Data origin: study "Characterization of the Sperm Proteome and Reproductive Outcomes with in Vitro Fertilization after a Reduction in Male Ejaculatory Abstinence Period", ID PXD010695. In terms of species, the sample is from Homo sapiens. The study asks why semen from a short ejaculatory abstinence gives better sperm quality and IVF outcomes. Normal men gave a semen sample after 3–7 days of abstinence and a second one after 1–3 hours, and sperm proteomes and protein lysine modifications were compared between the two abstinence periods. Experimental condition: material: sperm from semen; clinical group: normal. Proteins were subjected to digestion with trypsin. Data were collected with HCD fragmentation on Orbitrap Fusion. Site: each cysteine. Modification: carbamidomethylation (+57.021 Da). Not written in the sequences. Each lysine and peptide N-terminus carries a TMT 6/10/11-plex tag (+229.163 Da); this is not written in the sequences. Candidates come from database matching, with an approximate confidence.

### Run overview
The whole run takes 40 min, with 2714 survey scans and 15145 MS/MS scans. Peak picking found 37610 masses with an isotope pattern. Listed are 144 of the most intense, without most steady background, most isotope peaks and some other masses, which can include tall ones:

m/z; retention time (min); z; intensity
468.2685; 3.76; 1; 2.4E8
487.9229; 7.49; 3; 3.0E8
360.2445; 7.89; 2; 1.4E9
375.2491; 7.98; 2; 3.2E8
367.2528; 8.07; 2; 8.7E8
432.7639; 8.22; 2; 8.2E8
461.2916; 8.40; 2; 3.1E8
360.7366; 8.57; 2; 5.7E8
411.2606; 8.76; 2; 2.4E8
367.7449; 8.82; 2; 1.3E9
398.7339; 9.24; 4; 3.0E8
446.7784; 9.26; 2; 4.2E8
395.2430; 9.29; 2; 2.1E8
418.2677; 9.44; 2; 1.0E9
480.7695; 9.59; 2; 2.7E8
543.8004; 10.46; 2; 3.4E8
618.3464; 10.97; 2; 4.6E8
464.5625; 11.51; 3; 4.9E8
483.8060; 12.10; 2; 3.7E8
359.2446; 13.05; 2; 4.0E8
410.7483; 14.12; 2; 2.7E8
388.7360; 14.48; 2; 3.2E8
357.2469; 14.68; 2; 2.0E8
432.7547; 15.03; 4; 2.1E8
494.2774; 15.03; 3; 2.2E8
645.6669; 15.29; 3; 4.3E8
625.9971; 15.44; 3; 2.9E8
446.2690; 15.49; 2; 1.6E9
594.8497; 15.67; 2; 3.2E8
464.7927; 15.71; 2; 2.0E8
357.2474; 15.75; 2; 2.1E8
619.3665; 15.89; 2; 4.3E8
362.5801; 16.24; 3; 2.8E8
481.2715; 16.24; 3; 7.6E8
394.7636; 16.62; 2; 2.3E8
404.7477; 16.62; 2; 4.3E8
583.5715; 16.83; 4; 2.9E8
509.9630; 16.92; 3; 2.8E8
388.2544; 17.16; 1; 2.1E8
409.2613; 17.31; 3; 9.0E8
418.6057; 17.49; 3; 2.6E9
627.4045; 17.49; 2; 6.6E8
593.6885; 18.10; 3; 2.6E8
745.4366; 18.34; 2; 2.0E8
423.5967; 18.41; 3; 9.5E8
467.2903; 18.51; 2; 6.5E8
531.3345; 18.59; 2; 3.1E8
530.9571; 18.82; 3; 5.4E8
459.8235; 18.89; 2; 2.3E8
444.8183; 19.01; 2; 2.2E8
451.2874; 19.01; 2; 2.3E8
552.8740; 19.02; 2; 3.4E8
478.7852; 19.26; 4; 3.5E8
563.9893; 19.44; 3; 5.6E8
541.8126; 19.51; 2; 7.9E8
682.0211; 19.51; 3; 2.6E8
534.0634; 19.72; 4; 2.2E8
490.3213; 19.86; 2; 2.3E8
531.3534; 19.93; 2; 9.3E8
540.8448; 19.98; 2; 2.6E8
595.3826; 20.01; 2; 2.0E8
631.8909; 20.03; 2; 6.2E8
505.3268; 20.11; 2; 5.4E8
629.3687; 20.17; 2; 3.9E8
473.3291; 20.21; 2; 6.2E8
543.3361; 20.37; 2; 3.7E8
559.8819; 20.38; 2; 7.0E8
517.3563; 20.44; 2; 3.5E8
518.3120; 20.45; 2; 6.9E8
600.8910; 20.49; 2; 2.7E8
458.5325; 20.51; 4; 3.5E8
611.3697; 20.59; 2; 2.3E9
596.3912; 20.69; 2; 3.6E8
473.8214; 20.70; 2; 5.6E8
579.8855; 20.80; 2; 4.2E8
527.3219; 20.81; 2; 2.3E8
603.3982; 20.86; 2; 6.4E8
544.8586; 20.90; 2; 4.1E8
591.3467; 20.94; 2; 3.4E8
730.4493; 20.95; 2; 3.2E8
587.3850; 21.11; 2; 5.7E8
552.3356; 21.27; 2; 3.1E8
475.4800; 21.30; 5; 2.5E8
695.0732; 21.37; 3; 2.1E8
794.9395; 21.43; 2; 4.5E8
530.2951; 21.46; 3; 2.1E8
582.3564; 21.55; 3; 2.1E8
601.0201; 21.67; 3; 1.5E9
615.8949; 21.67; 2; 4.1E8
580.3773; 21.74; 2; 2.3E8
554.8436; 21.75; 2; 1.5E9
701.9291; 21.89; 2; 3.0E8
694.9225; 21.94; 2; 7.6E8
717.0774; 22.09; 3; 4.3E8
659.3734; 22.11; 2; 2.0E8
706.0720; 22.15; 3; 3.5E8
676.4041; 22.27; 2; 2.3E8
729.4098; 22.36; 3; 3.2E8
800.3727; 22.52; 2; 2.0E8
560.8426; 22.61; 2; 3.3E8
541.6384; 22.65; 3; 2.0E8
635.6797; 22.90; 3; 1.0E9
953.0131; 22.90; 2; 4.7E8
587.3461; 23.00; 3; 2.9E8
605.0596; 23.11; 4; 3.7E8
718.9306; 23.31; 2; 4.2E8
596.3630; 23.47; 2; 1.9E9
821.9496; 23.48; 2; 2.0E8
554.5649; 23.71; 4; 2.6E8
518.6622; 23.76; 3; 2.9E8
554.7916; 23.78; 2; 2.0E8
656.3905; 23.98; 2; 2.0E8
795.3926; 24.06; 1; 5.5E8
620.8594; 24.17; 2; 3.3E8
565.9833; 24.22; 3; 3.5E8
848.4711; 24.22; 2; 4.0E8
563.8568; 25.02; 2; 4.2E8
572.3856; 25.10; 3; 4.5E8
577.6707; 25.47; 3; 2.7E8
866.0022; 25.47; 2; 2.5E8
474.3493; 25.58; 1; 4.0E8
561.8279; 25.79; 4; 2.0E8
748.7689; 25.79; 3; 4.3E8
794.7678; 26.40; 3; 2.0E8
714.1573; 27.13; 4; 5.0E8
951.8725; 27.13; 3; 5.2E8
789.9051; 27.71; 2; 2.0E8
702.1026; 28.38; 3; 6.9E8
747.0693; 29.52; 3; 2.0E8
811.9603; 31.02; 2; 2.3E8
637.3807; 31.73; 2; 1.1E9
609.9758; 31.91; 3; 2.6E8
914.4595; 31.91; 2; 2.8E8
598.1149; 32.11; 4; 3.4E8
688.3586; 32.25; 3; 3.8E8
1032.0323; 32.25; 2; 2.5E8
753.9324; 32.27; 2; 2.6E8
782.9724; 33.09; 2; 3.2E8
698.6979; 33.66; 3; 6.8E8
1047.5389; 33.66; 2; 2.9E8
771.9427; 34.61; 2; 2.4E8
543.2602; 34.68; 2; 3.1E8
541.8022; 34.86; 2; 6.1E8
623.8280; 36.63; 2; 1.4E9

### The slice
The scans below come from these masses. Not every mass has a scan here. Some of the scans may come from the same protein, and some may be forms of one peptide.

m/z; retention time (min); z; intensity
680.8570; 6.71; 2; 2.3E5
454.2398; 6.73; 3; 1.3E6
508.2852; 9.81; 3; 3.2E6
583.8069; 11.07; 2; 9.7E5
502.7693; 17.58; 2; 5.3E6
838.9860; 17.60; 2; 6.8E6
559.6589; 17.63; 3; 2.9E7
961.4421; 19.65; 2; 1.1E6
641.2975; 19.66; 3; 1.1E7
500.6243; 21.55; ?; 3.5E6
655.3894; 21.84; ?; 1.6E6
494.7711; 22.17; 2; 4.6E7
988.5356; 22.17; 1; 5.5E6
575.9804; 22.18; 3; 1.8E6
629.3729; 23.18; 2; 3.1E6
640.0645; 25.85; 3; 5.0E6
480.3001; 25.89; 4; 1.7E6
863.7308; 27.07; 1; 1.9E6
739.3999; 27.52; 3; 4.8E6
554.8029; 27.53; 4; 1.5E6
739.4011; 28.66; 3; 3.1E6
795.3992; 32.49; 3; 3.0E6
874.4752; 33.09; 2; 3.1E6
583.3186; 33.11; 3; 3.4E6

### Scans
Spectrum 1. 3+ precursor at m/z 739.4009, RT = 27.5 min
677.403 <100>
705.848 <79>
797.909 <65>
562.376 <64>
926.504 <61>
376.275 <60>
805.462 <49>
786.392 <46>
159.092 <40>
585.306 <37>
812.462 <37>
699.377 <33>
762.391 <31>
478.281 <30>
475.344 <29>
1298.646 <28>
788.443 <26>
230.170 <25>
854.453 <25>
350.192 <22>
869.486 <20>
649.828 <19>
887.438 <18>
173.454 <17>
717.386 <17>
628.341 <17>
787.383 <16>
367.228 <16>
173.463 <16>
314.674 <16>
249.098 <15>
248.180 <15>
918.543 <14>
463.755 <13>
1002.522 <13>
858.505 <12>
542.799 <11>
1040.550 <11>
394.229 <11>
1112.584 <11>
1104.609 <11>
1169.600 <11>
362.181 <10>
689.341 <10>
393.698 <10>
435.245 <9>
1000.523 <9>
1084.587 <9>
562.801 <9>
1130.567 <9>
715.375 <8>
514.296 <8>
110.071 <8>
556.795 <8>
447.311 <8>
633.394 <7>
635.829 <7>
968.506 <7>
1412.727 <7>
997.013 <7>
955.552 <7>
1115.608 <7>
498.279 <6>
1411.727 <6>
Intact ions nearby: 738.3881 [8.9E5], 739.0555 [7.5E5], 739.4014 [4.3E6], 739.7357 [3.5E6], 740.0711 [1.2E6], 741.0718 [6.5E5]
Top candidate: HFNALGGWGELQN[Deamidated]SVK
Confidence: 99%
Runners-up: n/a
Peak labels:
immonium H	110.071
immonium W	159.092
cleaved tag	230.170
b3++	314.674
b4++	350.192
b1	367.228
y1	376.275
y5-H2O++	394.229
b6++	435.245
b7++	463.755
y2	475.344
b2	514.296
b8++	556.795
y3	562.376
b9++	585.306
b3	628.341
b10++	649.828
y4	677.403
b4	699.377
y5	805.462
b5	812.462
b6	869.486
y6	918.543
b7	926.504
a8	1084.587
y8	1104.609
b8	1112.584
b9	1169.600
b10	1298.646
b11	1411.727
b11 isotope	1412.727

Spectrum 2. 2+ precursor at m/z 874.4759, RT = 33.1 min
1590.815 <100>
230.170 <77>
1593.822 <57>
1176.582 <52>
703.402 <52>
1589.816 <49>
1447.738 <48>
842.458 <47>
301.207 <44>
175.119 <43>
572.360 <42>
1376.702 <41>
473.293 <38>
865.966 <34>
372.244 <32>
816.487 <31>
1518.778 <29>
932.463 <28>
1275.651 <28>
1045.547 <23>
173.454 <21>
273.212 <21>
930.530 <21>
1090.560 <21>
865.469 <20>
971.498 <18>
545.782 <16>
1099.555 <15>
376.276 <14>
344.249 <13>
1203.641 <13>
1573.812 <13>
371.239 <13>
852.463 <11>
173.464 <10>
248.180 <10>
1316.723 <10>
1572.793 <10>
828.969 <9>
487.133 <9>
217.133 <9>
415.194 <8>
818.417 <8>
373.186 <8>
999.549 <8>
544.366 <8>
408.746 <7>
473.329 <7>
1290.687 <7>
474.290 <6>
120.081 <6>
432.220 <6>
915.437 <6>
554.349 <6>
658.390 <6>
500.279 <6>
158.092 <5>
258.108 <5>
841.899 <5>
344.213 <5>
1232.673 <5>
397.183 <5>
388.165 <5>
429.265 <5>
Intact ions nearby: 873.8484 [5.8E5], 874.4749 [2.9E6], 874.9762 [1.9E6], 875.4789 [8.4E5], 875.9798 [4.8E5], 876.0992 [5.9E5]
Top candidate: AATVMINCLLQER
Confidence: 99%
Runners-up: n/a
Peak labels:
y1-NH3	158.092
y1	175.119
cleaved tag	230.170
internal QE	258.108
a1	273.212
b1	301.207
a2	344.249
b2	372.244
internal INC	388.165
y3-NH3	415.194
y3	432.220
b3	473.293
a4	544.366
b4-H2O	554.349
b4	572.360
y5	658.390
b5	703.402
b6	816.487
y6	818.417
prec-H2O++	865.469
prec-NH3++	865.966
y7-NH3	915.437
b7	930.530
y7	932.463
y8	1045.547
b8	1090.560
y9	1176.582
b9	1203.641
y10	1275.651
b10	1316.723
y11	1376.702
y12	1447.738
b12	1573.812

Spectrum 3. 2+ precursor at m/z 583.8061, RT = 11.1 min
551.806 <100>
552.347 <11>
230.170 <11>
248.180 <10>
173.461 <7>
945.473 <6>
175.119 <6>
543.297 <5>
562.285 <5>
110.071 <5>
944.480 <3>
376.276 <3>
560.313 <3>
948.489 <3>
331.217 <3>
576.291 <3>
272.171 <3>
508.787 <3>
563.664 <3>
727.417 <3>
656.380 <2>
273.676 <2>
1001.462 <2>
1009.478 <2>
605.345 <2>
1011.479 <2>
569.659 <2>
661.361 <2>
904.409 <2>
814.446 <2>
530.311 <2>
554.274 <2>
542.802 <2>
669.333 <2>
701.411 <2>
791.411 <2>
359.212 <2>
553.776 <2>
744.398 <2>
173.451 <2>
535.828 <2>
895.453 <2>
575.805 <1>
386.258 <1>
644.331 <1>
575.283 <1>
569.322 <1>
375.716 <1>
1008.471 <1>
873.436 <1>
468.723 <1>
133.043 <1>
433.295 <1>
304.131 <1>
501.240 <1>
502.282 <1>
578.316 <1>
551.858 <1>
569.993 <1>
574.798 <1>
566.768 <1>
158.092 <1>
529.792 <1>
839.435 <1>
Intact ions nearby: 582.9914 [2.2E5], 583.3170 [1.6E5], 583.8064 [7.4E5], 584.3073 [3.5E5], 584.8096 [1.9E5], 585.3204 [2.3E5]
Top candidate: EM[Oxidation]TLASNR
Confidence: 90%
Runners-up: n/a
Peak labels:
y1-NH3	158.092
y1	175.119
cleaved tag	230.170
a1	331.217
b1	359.212
b3-CH4SO	543.297
prec-CH4SO++	551.806
y5	560.313
prec-H2O++	574.798
y6-NH3	644.331
b4-CH4SO	656.380
y6	661.361
b5-CH4SO	727.417
y7-CH4SO	744.398
b5	791.411
b6-CH4SO	814.446

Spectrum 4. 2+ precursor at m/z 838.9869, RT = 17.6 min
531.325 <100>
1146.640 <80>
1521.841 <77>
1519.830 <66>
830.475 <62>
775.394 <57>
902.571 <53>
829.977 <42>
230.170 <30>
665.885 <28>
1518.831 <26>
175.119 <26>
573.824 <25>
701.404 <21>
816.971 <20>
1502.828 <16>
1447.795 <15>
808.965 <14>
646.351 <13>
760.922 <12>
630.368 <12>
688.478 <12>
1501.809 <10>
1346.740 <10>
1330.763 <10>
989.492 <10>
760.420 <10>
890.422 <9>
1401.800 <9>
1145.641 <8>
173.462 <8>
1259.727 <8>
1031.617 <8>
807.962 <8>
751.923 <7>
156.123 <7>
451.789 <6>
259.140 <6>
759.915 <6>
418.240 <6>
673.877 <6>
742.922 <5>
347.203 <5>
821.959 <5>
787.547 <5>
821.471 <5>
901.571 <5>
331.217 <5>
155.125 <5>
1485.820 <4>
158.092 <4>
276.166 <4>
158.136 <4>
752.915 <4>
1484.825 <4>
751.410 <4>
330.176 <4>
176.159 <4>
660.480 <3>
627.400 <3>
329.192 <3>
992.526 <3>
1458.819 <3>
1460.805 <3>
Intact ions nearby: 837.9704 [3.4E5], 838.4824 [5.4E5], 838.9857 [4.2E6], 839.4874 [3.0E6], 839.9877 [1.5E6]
Top candidate: TKVDEDLAATR
Confidence: 99%
Runners-up: n/a
Peak labels:
y1-NH3	158.092
y1	175.119
cleaved tag	230.170
y2-NH3	259.140
y2	276.166
y3-H2O	329.192
y3-NH3	330.176
b1	331.217
y3	347.203
y4	418.240
y5	531.325
b6++	573.824
b7++	630.368
y6	646.351
a2	660.480
b8++	665.885
y10++	673.877
b2	688.478
b9++	701.404
b10-H2O++	742.922
b10++	751.923
y7	775.394
b3	787.547
prec-H2O++	829.977
prec-NH3++	830.475
y8	890.422
b4	902.571
y9	989.492
b5	1031.617
b6	1146.640
b7	1259.727
b8	1330.763
y10	1346.740
b9	1401.800
b10-H2O	1484.825
b10-NH3	1485.820

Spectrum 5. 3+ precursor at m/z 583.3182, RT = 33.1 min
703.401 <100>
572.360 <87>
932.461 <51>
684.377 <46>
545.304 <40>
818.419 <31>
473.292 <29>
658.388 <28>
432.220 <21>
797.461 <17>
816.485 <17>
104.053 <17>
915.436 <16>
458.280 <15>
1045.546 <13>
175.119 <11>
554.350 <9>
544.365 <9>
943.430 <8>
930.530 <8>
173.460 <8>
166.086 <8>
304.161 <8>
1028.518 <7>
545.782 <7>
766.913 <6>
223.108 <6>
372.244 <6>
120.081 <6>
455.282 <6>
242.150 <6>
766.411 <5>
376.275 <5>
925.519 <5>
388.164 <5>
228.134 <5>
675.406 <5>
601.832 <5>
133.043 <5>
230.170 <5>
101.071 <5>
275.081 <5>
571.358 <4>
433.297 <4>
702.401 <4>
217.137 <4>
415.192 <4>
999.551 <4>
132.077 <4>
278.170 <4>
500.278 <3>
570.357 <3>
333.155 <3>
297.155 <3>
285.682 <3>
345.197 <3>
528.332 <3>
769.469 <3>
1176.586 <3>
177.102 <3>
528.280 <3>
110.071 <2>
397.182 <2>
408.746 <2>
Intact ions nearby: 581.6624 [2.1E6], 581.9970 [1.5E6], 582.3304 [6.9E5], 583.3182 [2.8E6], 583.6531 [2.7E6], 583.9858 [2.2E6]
Same neutral mass as scan 2, in a different charge state and at about the same time. The peaks in common include scan 2's b7, y1, y3, y5, y6, y7, y8 and y9.
Top candidate: AATVMINCLLQER
Confidence: 99%
Runners-up: n/a
Peak labels:
immonium Q	101.071
immonium M	104.053
immonium C(cam)	133.043
y1	175.119
internal IN	228.134
cleaved tag	230.170
internal LQ	242.150
internal NC	275.081
y2	304.161
b2	372.244
internal INC	388.164
y3-NH3	415.192
y3	432.220
b3-H2O	455.282
b3	473.292
y4-NH3	528.280
a4	544.365
y4	545.304
b4-H2O	554.350
b4	572.360
y5	658.388
a5	675.406
b5	703.401
b6	816.485
y6	818.419
y7-NH3	915.436
b7	930.530
y7	932.461
y8-NH3	1028.518
y8	1045.546
y9	1176.586

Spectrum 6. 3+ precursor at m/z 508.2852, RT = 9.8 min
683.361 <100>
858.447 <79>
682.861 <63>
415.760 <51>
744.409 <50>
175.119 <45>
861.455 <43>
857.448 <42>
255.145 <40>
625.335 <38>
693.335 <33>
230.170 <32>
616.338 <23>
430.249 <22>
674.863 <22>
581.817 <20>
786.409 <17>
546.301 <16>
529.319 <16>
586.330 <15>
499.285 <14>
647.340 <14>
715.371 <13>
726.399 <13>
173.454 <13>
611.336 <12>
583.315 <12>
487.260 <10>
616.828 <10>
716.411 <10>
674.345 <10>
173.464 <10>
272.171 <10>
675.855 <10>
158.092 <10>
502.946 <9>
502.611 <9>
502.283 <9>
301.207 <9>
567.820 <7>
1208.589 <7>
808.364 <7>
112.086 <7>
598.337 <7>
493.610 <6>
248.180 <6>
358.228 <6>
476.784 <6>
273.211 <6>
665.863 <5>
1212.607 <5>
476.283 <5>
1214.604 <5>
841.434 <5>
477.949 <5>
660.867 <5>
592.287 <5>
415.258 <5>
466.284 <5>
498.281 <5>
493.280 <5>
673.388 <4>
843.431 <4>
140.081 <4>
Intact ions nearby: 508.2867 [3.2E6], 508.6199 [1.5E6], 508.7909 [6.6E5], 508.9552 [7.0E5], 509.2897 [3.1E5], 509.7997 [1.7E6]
Top candidate: QKDTCASVR
Confidence: 99%
Runners-up: n/a
Peak labels:
immonium R-NH3	112.086
y1-NH3	158.092
y1	175.119
cleaved tag	230.170
b1	358.228
b3++	415.760
b4++	466.284
prec-H2O+++	502.283
prec-NH3+++	502.611
prec-NH3+++ isotope	502.946
b5++	546.301
b6++	581.817
y8++	583.315
y5	592.287
b7++	625.335
b8-H2O++	665.863
b8++	674.863
y6	693.335
y7	808.364

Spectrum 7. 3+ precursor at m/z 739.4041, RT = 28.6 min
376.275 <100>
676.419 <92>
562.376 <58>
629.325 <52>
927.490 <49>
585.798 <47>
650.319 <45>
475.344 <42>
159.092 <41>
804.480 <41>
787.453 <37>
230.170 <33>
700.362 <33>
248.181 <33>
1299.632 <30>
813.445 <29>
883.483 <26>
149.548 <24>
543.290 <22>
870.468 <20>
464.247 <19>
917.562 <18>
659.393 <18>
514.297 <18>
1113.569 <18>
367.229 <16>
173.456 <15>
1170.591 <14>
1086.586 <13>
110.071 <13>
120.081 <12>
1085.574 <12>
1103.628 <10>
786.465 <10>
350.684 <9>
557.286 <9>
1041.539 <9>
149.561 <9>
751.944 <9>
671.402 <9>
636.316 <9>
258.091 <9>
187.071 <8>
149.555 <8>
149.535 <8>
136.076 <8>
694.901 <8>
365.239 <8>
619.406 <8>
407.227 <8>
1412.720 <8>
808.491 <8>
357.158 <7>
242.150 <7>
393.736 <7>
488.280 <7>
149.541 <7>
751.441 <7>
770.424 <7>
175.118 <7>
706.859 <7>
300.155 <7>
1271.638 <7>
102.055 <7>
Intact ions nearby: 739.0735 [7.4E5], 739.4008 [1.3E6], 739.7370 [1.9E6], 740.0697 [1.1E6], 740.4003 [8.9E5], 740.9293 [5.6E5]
Same precursor as scan 1. A modification may sit on another residue here, which would move the fragments between the two sites. Recurring here: scan 1's b1, b2, y1, y2 and y3.
Top candidate: HFN[Deamidated]ALGGWGELQNSVK
Confidence: 99%
Runners-up: n/a
Peak labels:
immonium E	102.055
immonium H	110.071
immonium F	120.081
immonium W	159.092
internal N[Deamidated]A	187.071
cleaved tag	230.170
internal LQ	242.150
internal N[Deamidated]AL	300.155
b4++	350.684
b1	367.229
y1	376.275
y5-H2O++	393.736
b5++	407.227
b7++	464.247
y2	475.344
b2	514.297
b8++	557.286
y3	562.376
b9++	585.798
b3	629.325
b10++	650.319
y4-NH3	659.393
y4	676.419
b4	700.362
b11++	706.859
y5-H2O	786.465
y5-NH3	787.453
y5	804.480
b5	813.445
b6	870.468
y6	917.562
b7	927.490
a8	1085.574
a8 isotope	1086.586
y8	1103.628
b8	1113.569
b9	1170.591
a10	1271.638
b10	1299.632
b11	1412.720

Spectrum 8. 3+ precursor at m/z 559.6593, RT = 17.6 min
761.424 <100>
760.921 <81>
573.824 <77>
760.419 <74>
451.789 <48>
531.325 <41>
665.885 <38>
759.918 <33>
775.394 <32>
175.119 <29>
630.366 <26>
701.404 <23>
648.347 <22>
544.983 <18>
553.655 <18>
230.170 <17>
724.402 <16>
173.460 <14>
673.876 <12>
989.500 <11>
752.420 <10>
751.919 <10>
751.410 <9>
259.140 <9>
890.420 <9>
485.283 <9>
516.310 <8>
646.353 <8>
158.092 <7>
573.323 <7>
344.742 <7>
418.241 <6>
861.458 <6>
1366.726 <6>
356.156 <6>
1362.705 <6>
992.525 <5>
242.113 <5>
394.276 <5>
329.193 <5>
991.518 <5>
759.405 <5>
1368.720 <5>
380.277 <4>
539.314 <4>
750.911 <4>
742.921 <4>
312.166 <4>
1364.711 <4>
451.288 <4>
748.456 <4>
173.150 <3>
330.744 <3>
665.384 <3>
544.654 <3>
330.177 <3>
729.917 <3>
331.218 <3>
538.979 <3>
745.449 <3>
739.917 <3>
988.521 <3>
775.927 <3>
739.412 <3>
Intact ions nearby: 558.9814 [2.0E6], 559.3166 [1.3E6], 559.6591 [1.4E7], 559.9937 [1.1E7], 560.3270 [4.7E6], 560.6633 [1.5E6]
Same neutral mass as scan 4, at another charge and at about the same time. Shared peaks include scan 4's b9++, y1, y4, y5, y6, y7, y8 and y10++.
Top candidate: TKVDEDLAATR
Confidence: 99%
Runners-up: n/a
Peak labels:
y1-NH3	158.092
y1	175.119
cleaved tag	230.170
y2-NH3	259.140
y3-H2O	329.193
y3-NH3	330.177
b1	331.218
b2++	344.742
b3++	394.276
y4	418.241
b4++	451.789
b5++	516.310
y5	531.325
prec-H2O+++	553.655
b6++	573.824
b7++	630.366
y6	646.353
b8++	665.885
y10++	673.876
b9++	701.404
b10-H2O++	742.921
y7	775.394
y8	890.420

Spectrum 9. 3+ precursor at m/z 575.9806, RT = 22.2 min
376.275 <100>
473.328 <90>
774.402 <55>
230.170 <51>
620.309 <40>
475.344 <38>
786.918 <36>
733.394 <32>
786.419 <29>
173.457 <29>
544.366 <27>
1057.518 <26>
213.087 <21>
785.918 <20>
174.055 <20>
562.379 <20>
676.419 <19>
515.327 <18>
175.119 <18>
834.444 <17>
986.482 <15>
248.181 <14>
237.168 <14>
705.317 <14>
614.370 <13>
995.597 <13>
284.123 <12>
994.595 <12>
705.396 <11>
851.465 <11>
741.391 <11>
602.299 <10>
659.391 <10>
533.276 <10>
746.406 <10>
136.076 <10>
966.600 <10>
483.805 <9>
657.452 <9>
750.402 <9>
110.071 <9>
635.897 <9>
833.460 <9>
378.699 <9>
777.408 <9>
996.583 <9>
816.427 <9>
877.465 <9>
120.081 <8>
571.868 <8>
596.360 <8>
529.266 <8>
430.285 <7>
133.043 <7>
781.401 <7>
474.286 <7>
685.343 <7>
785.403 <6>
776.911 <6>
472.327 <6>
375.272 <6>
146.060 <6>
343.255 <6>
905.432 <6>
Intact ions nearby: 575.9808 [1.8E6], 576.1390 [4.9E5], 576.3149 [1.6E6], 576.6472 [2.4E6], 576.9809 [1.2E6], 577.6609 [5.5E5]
Top candidate: unassigned

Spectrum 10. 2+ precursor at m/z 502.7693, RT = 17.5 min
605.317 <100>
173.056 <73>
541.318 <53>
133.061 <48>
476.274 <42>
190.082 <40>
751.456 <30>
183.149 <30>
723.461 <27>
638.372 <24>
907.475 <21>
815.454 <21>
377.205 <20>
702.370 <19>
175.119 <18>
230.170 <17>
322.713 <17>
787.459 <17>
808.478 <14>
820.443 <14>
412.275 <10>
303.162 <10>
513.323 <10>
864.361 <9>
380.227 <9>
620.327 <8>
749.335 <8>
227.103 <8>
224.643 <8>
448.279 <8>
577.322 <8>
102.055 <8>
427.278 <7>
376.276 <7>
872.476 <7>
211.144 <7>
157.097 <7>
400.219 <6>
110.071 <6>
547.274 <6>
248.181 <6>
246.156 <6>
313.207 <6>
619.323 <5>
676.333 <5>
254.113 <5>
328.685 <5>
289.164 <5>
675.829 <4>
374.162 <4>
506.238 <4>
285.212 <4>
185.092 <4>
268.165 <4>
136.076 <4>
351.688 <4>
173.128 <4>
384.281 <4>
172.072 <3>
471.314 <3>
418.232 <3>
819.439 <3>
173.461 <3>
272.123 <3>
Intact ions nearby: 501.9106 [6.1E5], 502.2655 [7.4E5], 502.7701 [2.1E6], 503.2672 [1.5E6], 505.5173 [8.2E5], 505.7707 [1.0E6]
Top candidate: M[Oxidation]VEPIGN
Confidence: 99%
Runners-up: n/a
Peak labels:
immonium E	102.055
y1	133.061
y2-H2O	172.072
y2-NH3	173.056
internal PI-CO	183.149
y2	190.082
internal PI	211.144
internal EP	227.103
cleaved tag	230.170
internal PIG	268.165
b1	377.205
y4	400.219
b2-CH4SO	412.275
a2	448.279
b2	476.274
b3-CH4SO	541.318
a3	577.322
b3	605.317
b4-CH4SO	638.372
b4	702.370
b5-CH4SO	751.456
a5	787.459
b6-CH4SO	808.478
b5	815.454
b6	872.476

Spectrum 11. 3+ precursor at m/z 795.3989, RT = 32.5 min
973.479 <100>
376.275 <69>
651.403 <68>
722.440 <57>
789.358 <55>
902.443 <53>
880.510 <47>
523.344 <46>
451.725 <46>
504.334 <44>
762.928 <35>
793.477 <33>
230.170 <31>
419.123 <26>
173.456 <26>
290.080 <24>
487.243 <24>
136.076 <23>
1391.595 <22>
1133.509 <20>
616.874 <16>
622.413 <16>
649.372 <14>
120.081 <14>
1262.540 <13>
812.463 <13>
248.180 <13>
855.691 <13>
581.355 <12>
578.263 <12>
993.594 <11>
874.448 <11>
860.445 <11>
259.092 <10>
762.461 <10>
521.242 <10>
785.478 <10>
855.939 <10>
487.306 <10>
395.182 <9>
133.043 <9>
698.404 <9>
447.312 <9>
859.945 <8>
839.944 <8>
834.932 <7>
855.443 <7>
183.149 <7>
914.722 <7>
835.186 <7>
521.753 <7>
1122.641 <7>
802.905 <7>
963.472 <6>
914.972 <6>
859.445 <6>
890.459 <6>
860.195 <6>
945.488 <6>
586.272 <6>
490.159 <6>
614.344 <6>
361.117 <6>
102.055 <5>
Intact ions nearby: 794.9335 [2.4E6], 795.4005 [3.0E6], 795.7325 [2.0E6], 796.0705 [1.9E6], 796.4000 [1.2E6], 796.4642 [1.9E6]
Top candidate: MCGPNLACEELSAAFQK
Confidence: 99%
Runners-up: n/a
Peak labels:
immonium E	102.055
immonium F	120.081
immonium C(cam)	133.043
cleaved tag	230.170
internal EE	259.092
internal CE	290.080
internal ACE	361.117
y1	376.275
internal CEE	419.123
y2-NH3	487.306
internal ACEE	490.159
y2	504.334
b2	521.242
b3	578.263
y3	651.403
y4	722.440
b5	789.358
y5	793.477
y13++	855.443
y13++ isotope	855.939
a6	874.448
y6	880.510
b6	902.443
a7	945.488
b7	973.479
y7	993.594
y8	1122.641
b8	1133.509
b10	1391.595

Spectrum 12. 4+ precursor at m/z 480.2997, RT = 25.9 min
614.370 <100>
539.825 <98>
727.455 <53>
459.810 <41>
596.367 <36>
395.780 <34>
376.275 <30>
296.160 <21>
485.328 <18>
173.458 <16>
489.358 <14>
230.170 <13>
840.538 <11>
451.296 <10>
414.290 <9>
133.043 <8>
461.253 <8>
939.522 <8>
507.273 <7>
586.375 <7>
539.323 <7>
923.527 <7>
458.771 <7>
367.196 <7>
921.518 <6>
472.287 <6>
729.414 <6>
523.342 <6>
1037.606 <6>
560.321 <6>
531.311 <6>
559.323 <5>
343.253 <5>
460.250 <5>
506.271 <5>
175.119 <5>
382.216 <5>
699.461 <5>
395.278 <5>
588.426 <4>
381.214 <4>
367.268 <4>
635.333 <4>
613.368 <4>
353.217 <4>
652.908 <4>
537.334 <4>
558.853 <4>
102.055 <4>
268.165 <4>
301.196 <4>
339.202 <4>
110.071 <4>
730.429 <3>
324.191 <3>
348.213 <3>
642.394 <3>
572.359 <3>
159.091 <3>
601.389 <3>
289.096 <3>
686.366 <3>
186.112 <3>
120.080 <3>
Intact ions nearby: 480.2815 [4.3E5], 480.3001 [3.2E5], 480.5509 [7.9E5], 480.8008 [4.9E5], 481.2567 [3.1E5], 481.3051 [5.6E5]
Top candidate: LAAEILCQGKK
Confidence: 99%
Runners-up: n/a
Peak labels:
immonium E	102.055
immonium C(cam)	133.043
cleaved tag	230.170
internal CQ	289.096
b1	343.253
y2++	367.268
y1	376.275
y3++	395.780
b2	414.290
y4-NH3++	451.296
y4++	459.810
b3	485.328
y5-NH3++	531.311
y5++	539.825
a4	586.375
y6++	596.367
b4	614.370
y7++	652.908
a5	699.461
b5	727.455
b6	840.538

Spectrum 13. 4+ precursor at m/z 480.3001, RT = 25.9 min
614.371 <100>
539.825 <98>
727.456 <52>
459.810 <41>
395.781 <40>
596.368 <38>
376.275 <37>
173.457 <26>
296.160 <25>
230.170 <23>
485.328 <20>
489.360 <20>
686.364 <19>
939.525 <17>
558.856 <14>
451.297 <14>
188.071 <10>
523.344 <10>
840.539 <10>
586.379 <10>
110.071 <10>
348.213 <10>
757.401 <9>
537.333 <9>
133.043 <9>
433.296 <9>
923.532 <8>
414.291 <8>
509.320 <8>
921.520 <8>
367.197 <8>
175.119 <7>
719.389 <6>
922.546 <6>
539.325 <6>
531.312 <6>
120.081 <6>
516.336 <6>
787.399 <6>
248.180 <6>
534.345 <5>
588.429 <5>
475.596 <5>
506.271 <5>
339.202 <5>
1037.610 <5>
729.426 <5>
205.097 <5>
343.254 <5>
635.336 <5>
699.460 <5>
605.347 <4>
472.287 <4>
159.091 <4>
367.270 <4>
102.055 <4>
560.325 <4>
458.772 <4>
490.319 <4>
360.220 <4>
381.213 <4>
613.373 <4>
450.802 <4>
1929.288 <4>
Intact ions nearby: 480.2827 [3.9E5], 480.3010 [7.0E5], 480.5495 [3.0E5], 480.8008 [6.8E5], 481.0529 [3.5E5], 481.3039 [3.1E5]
The same precursor as scan 12 and at about the same time. Shared peaks include that scan's b5, b6, y1, y2++, y3++, y4++, y5++ and y6++.
Top candidate: LAAEILCQGKK
Confidence: 99%
Runners-up: n/a
Peak labels:
immonium E	102.055
immonium C(cam)	133.043
cleaved tag	230.170
b1	343.254
y5+++	360.220
y2++	367.270
y1	376.275
y3++	395.781
b2	414.291
y4-NH3++	451.297
y4++	459.810
b3	485.328
y5-NH3++	531.312
y5++	539.825
a4	586.379
y6++	596.368
b4	614.371
a5	699.460
b5	727.456
b6	840.539

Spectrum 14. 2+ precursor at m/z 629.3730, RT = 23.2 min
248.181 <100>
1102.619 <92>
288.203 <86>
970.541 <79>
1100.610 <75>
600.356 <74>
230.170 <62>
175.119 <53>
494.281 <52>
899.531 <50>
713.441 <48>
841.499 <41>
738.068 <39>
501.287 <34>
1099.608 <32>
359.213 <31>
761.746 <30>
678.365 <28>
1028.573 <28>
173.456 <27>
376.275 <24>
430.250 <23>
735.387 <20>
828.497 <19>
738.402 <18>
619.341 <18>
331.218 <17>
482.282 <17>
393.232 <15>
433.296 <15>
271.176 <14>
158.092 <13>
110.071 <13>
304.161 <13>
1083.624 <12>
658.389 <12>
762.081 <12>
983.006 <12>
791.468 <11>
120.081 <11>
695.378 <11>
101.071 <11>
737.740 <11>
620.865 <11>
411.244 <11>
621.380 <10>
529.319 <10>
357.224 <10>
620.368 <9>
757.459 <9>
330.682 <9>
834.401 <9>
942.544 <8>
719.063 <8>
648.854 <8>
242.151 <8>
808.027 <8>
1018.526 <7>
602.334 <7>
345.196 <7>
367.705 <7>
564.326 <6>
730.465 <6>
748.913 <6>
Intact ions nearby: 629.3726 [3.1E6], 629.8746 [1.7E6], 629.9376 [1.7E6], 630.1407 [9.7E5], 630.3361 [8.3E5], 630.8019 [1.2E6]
Top candidate: EAAVLQEIR
Confidence: 99%
Runners-up: n/a
Peak labels:
immonium Q	101.071
y1-NH3	158.092
y1	175.119
cleaved tag	230.170
internal LQ	242.151
y2-NH3	271.176
y2	288.203
a1	331.218
b1	359.213
b2	430.250
b3	501.287
b4	600.356
prec-H2O++	620.368
prec-NH3++	620.865
y5	658.389
b5	713.441
y6	757.459
y7	828.497
b6	841.499
y8	899.531
a7	942.544
b7	970.541
b8	1083.624

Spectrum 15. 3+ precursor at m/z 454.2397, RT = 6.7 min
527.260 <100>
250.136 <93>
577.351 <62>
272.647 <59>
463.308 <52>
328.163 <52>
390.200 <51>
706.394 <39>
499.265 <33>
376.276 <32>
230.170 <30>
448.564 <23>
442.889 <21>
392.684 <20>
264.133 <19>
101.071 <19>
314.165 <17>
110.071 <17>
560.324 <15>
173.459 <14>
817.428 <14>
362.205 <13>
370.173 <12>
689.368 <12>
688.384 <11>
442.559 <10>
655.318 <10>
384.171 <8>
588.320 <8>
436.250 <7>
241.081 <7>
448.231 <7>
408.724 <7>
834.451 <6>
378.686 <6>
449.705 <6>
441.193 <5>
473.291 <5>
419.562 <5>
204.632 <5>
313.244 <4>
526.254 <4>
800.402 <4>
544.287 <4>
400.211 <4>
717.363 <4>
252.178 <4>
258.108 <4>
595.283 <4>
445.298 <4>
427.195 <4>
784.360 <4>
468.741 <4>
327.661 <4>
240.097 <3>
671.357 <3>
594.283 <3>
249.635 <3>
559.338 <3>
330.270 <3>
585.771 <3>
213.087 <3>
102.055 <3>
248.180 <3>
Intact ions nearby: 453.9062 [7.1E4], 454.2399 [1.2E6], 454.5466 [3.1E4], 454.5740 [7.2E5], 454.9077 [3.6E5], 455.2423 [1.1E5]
Top candidate: CHQENSK
Confidence: 99%
Runners-up: n/a
Peak labels:
immonium Q	101.071
immonium E	102.055
immonium H	110.071
cleaved tag	230.170
internal QE-H2O	240.097
internal QE	258.108
b2++	264.133
b3++	328.163
a1	362.205
y1	376.276
b4-NH3++	384.171
b1	390.200
b4++	392.684
y5-H2O++	408.724
b5-NH3++	441.193
y2-H2O	445.298
prec-H2O+++	448.231
prec-NH3+++	448.564
b5++	449.705
y2	463.308
a2	499.265
b2	527.260
y3-H2O	559.338
y3-NH3	560.324
y3	577.351
b3	655.318
y4-H2O	688.384
y4-NH3	689.368
y4	706.394
b4	784.360
y5-NH3	817.428
y5	834.451

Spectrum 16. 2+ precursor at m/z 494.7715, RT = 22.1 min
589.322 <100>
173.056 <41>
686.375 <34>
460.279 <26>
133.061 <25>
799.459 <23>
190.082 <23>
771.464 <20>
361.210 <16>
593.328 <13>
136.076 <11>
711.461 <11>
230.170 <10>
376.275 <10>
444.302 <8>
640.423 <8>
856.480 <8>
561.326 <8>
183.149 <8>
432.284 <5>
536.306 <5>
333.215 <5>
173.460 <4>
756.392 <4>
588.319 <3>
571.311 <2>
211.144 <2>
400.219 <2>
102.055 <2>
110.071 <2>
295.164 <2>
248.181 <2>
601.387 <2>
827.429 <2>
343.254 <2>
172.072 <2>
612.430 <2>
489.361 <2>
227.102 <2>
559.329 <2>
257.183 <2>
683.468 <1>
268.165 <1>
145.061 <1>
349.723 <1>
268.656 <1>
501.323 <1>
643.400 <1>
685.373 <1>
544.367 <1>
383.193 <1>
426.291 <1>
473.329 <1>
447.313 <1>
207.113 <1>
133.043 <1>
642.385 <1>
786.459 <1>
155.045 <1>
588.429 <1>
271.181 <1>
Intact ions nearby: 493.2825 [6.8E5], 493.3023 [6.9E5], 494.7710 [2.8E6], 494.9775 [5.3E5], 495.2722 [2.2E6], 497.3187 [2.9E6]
Relative to scan 10, this peptide measures about 16.00 Da lighter. Shared peaks include scan 10's y1, y2 and y4. Moved by the same mass: scan 10's b1 to 361.210, b2 to 460.279, b3 to 589.322, b4 to 686.375, b5 to 799.459.
Top candidate: MVEPIGN
Confidence: 99%
Runners-up: n/a
Peak labels:
immonium E	102.055
y1	133.061
y2-H2O	172.072
y2-NH3	173.056
internal PI-CO	183.149
y2	190.082
internal PI	211.144
internal EP	227.102
cleaved tag	230.170
internal PIG	268.165
a1	333.215
b1	361.210
y4-NH3	383.193
y4	400.219
a2	432.284
b2	460.279
a3	561.326
b3-H2O	571.311
b3	589.322
b4	686.375
a5	771.464
b5	799.459
b6	856.480

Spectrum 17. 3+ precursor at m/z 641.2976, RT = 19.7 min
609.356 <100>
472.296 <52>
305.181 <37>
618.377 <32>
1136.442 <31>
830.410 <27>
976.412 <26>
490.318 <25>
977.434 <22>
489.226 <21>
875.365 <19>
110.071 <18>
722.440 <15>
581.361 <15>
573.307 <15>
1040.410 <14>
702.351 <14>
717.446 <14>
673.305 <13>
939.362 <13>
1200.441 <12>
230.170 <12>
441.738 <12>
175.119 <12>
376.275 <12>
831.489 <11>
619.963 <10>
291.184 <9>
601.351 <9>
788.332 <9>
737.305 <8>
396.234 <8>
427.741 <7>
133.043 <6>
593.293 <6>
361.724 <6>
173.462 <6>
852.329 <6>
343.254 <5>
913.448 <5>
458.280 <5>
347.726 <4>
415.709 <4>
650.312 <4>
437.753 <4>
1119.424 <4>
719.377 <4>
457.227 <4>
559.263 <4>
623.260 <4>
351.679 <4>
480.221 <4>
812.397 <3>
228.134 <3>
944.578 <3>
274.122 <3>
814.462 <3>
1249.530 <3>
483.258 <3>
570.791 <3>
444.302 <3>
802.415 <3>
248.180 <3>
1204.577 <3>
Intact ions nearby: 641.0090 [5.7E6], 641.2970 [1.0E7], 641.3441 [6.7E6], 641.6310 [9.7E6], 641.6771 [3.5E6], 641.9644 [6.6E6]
Top candidate: IEHICTSDNWM[Oxidation]DR
Confidence: 99%
Runners-up: n/a
Peak labels:
immonium H	110.071
immonium C(cam)	133.043
y1	175.119
cleaved tag	230.170
internal IC	274.122
b3++	305.181
b1	343.254
b4++	361.724
b5++	441.738
a2	444.302
b2	472.296
b6-H2O++	483.258
y4-CH4SO	559.263
a3	581.361
b8++	593.293
b3	609.356
prec-CH4SO+++	619.963
y4	623.260
b9++	650.312
y5-CH4SO	673.305
b4	722.440
y5	737.305
y6-CH4SO	788.332
y6	852.329
y7-CH4SO	875.365
y7	939.362
y8-CH4SO	976.412
y8	1040.410
y9-CH4SO	1136.442
y9	1200.441
y10-CH4SO	1249.530
Further peaks fit a co-eluting peptide: EVDEQM[Oxidation]LNVQNK [z=3] - y1 376.275, b2 458.280, y2 490.318, b3 573.307, y3 618.377, b4 702.351, y4 717.446, b5 830.410, y5 831.489, y6 944.578, b8 1204.577

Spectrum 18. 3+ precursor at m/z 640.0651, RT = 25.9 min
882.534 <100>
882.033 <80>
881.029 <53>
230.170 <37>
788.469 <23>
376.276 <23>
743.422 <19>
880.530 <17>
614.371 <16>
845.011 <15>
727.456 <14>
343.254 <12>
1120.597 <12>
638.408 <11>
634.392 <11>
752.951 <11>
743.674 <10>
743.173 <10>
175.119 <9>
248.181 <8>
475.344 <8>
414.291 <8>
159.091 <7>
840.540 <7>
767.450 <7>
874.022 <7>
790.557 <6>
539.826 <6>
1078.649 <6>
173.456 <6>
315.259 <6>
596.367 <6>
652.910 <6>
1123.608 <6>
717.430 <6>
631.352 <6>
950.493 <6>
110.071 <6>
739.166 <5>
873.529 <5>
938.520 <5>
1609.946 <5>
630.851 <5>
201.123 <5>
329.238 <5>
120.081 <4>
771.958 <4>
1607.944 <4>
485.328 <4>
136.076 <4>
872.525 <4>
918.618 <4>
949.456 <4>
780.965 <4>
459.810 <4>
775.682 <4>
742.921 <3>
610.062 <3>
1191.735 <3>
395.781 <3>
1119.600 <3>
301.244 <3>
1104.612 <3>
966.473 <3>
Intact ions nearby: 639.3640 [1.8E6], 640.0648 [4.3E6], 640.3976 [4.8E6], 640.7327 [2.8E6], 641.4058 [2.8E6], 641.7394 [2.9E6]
Same neutral mass as scan 13, at another charge and at about the same time. Recurring here: scan 13's b4, b5, b6, y1, y3++, y4++, y5++ and y6++.
Top candidate: LAAEILCQGKK
Confidence: 99%
Runners-up: n/a
Peak labels:
cleaved tag	230.170
a1	315.259
b1	343.254
y1	376.276
y3++	395.781
b2	414.291
y4++	459.810
b3	485.328
y5++	539.826
y6++	596.367
b4	614.371
prec-NH3+++	634.392
y7++	652.910
y8++	717.430
b5	727.456
y9++	752.951
b10++	771.958
y10++	788.469
y3	790.557
b6	840.540
y4	918.618
y5	1078.649
y6	1191.735

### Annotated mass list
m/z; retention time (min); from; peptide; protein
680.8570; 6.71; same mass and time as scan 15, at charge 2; CHQENSK; EDDM3B
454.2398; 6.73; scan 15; CHQENSK; EDDM3B
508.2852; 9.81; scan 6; QKDTCASVR; MROH1
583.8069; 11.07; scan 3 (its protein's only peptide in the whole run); EM[Oxidation]TLASNR; VPS37B (rests on one peptide)
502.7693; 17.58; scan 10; M[Oxidation]VEPIGN; EDDM3B
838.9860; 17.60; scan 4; TKVDEDLAATR; IRGC
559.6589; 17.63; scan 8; TKVDEDLAATR; IRGC
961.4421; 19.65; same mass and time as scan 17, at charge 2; IEHICTSDNWM[Oxidation]DR; EDDM3B
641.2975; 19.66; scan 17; IEHICTSDNWM[Oxidation]DR; EDDM3B
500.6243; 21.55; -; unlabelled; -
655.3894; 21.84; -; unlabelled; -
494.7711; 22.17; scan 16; MVEPIGN; EDDM3B
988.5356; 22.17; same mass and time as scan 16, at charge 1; MVEPIGN; EDDM3B
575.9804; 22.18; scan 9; unlabelled; -
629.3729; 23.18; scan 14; EAAVLQEIR; IRGC
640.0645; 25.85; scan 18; LAAEILCQGKK; IRGC
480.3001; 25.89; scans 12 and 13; LAAEILCQGKK; IRGC
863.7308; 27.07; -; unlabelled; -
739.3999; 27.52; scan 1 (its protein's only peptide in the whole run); HFNALGGWGELQN[Deamidated]SVK; LTA4H (rests on one peptide)
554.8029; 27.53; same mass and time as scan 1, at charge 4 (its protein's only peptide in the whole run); HFNALGGWGELQN[Deamidated]SVK; LTA4H (rests on one peptide)
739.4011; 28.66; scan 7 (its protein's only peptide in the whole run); HFN[Deamidated]ALGGWGELQNSVK; LTA4H (rests on one peptide)
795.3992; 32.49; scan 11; MCGPNLACEELSAAFQK; MROH1
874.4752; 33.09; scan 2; AATVMINCLLQER; MROH1
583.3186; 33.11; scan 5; AATVMINCLLQER; MROH1

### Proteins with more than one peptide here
- Scans 2, 5, 6 and 11: 3 peptides of Maestro heat-like repeat-containing protein family member 1 (MROH1, Q8NDA8). These scans cover residues 1072-1084, 1372-1380 and 1520-1536 of its 1641 residues.
- Scans 4, 8, 12, 13, 14 and 18: 3 peptides of Interferon-inducible GTPase 5 (IRGC, Q6NXR0). These scans cover residues 152-162, 168-178 and 187-195 of its 463 residues.
- Scans 10, 15, 16 and 17: 3 peptides of Epididymal secretory protein E3-beta (EDDM3B, P56851). These scans cover residues 76-88, 105-111 and 141-147 of its 147 residues.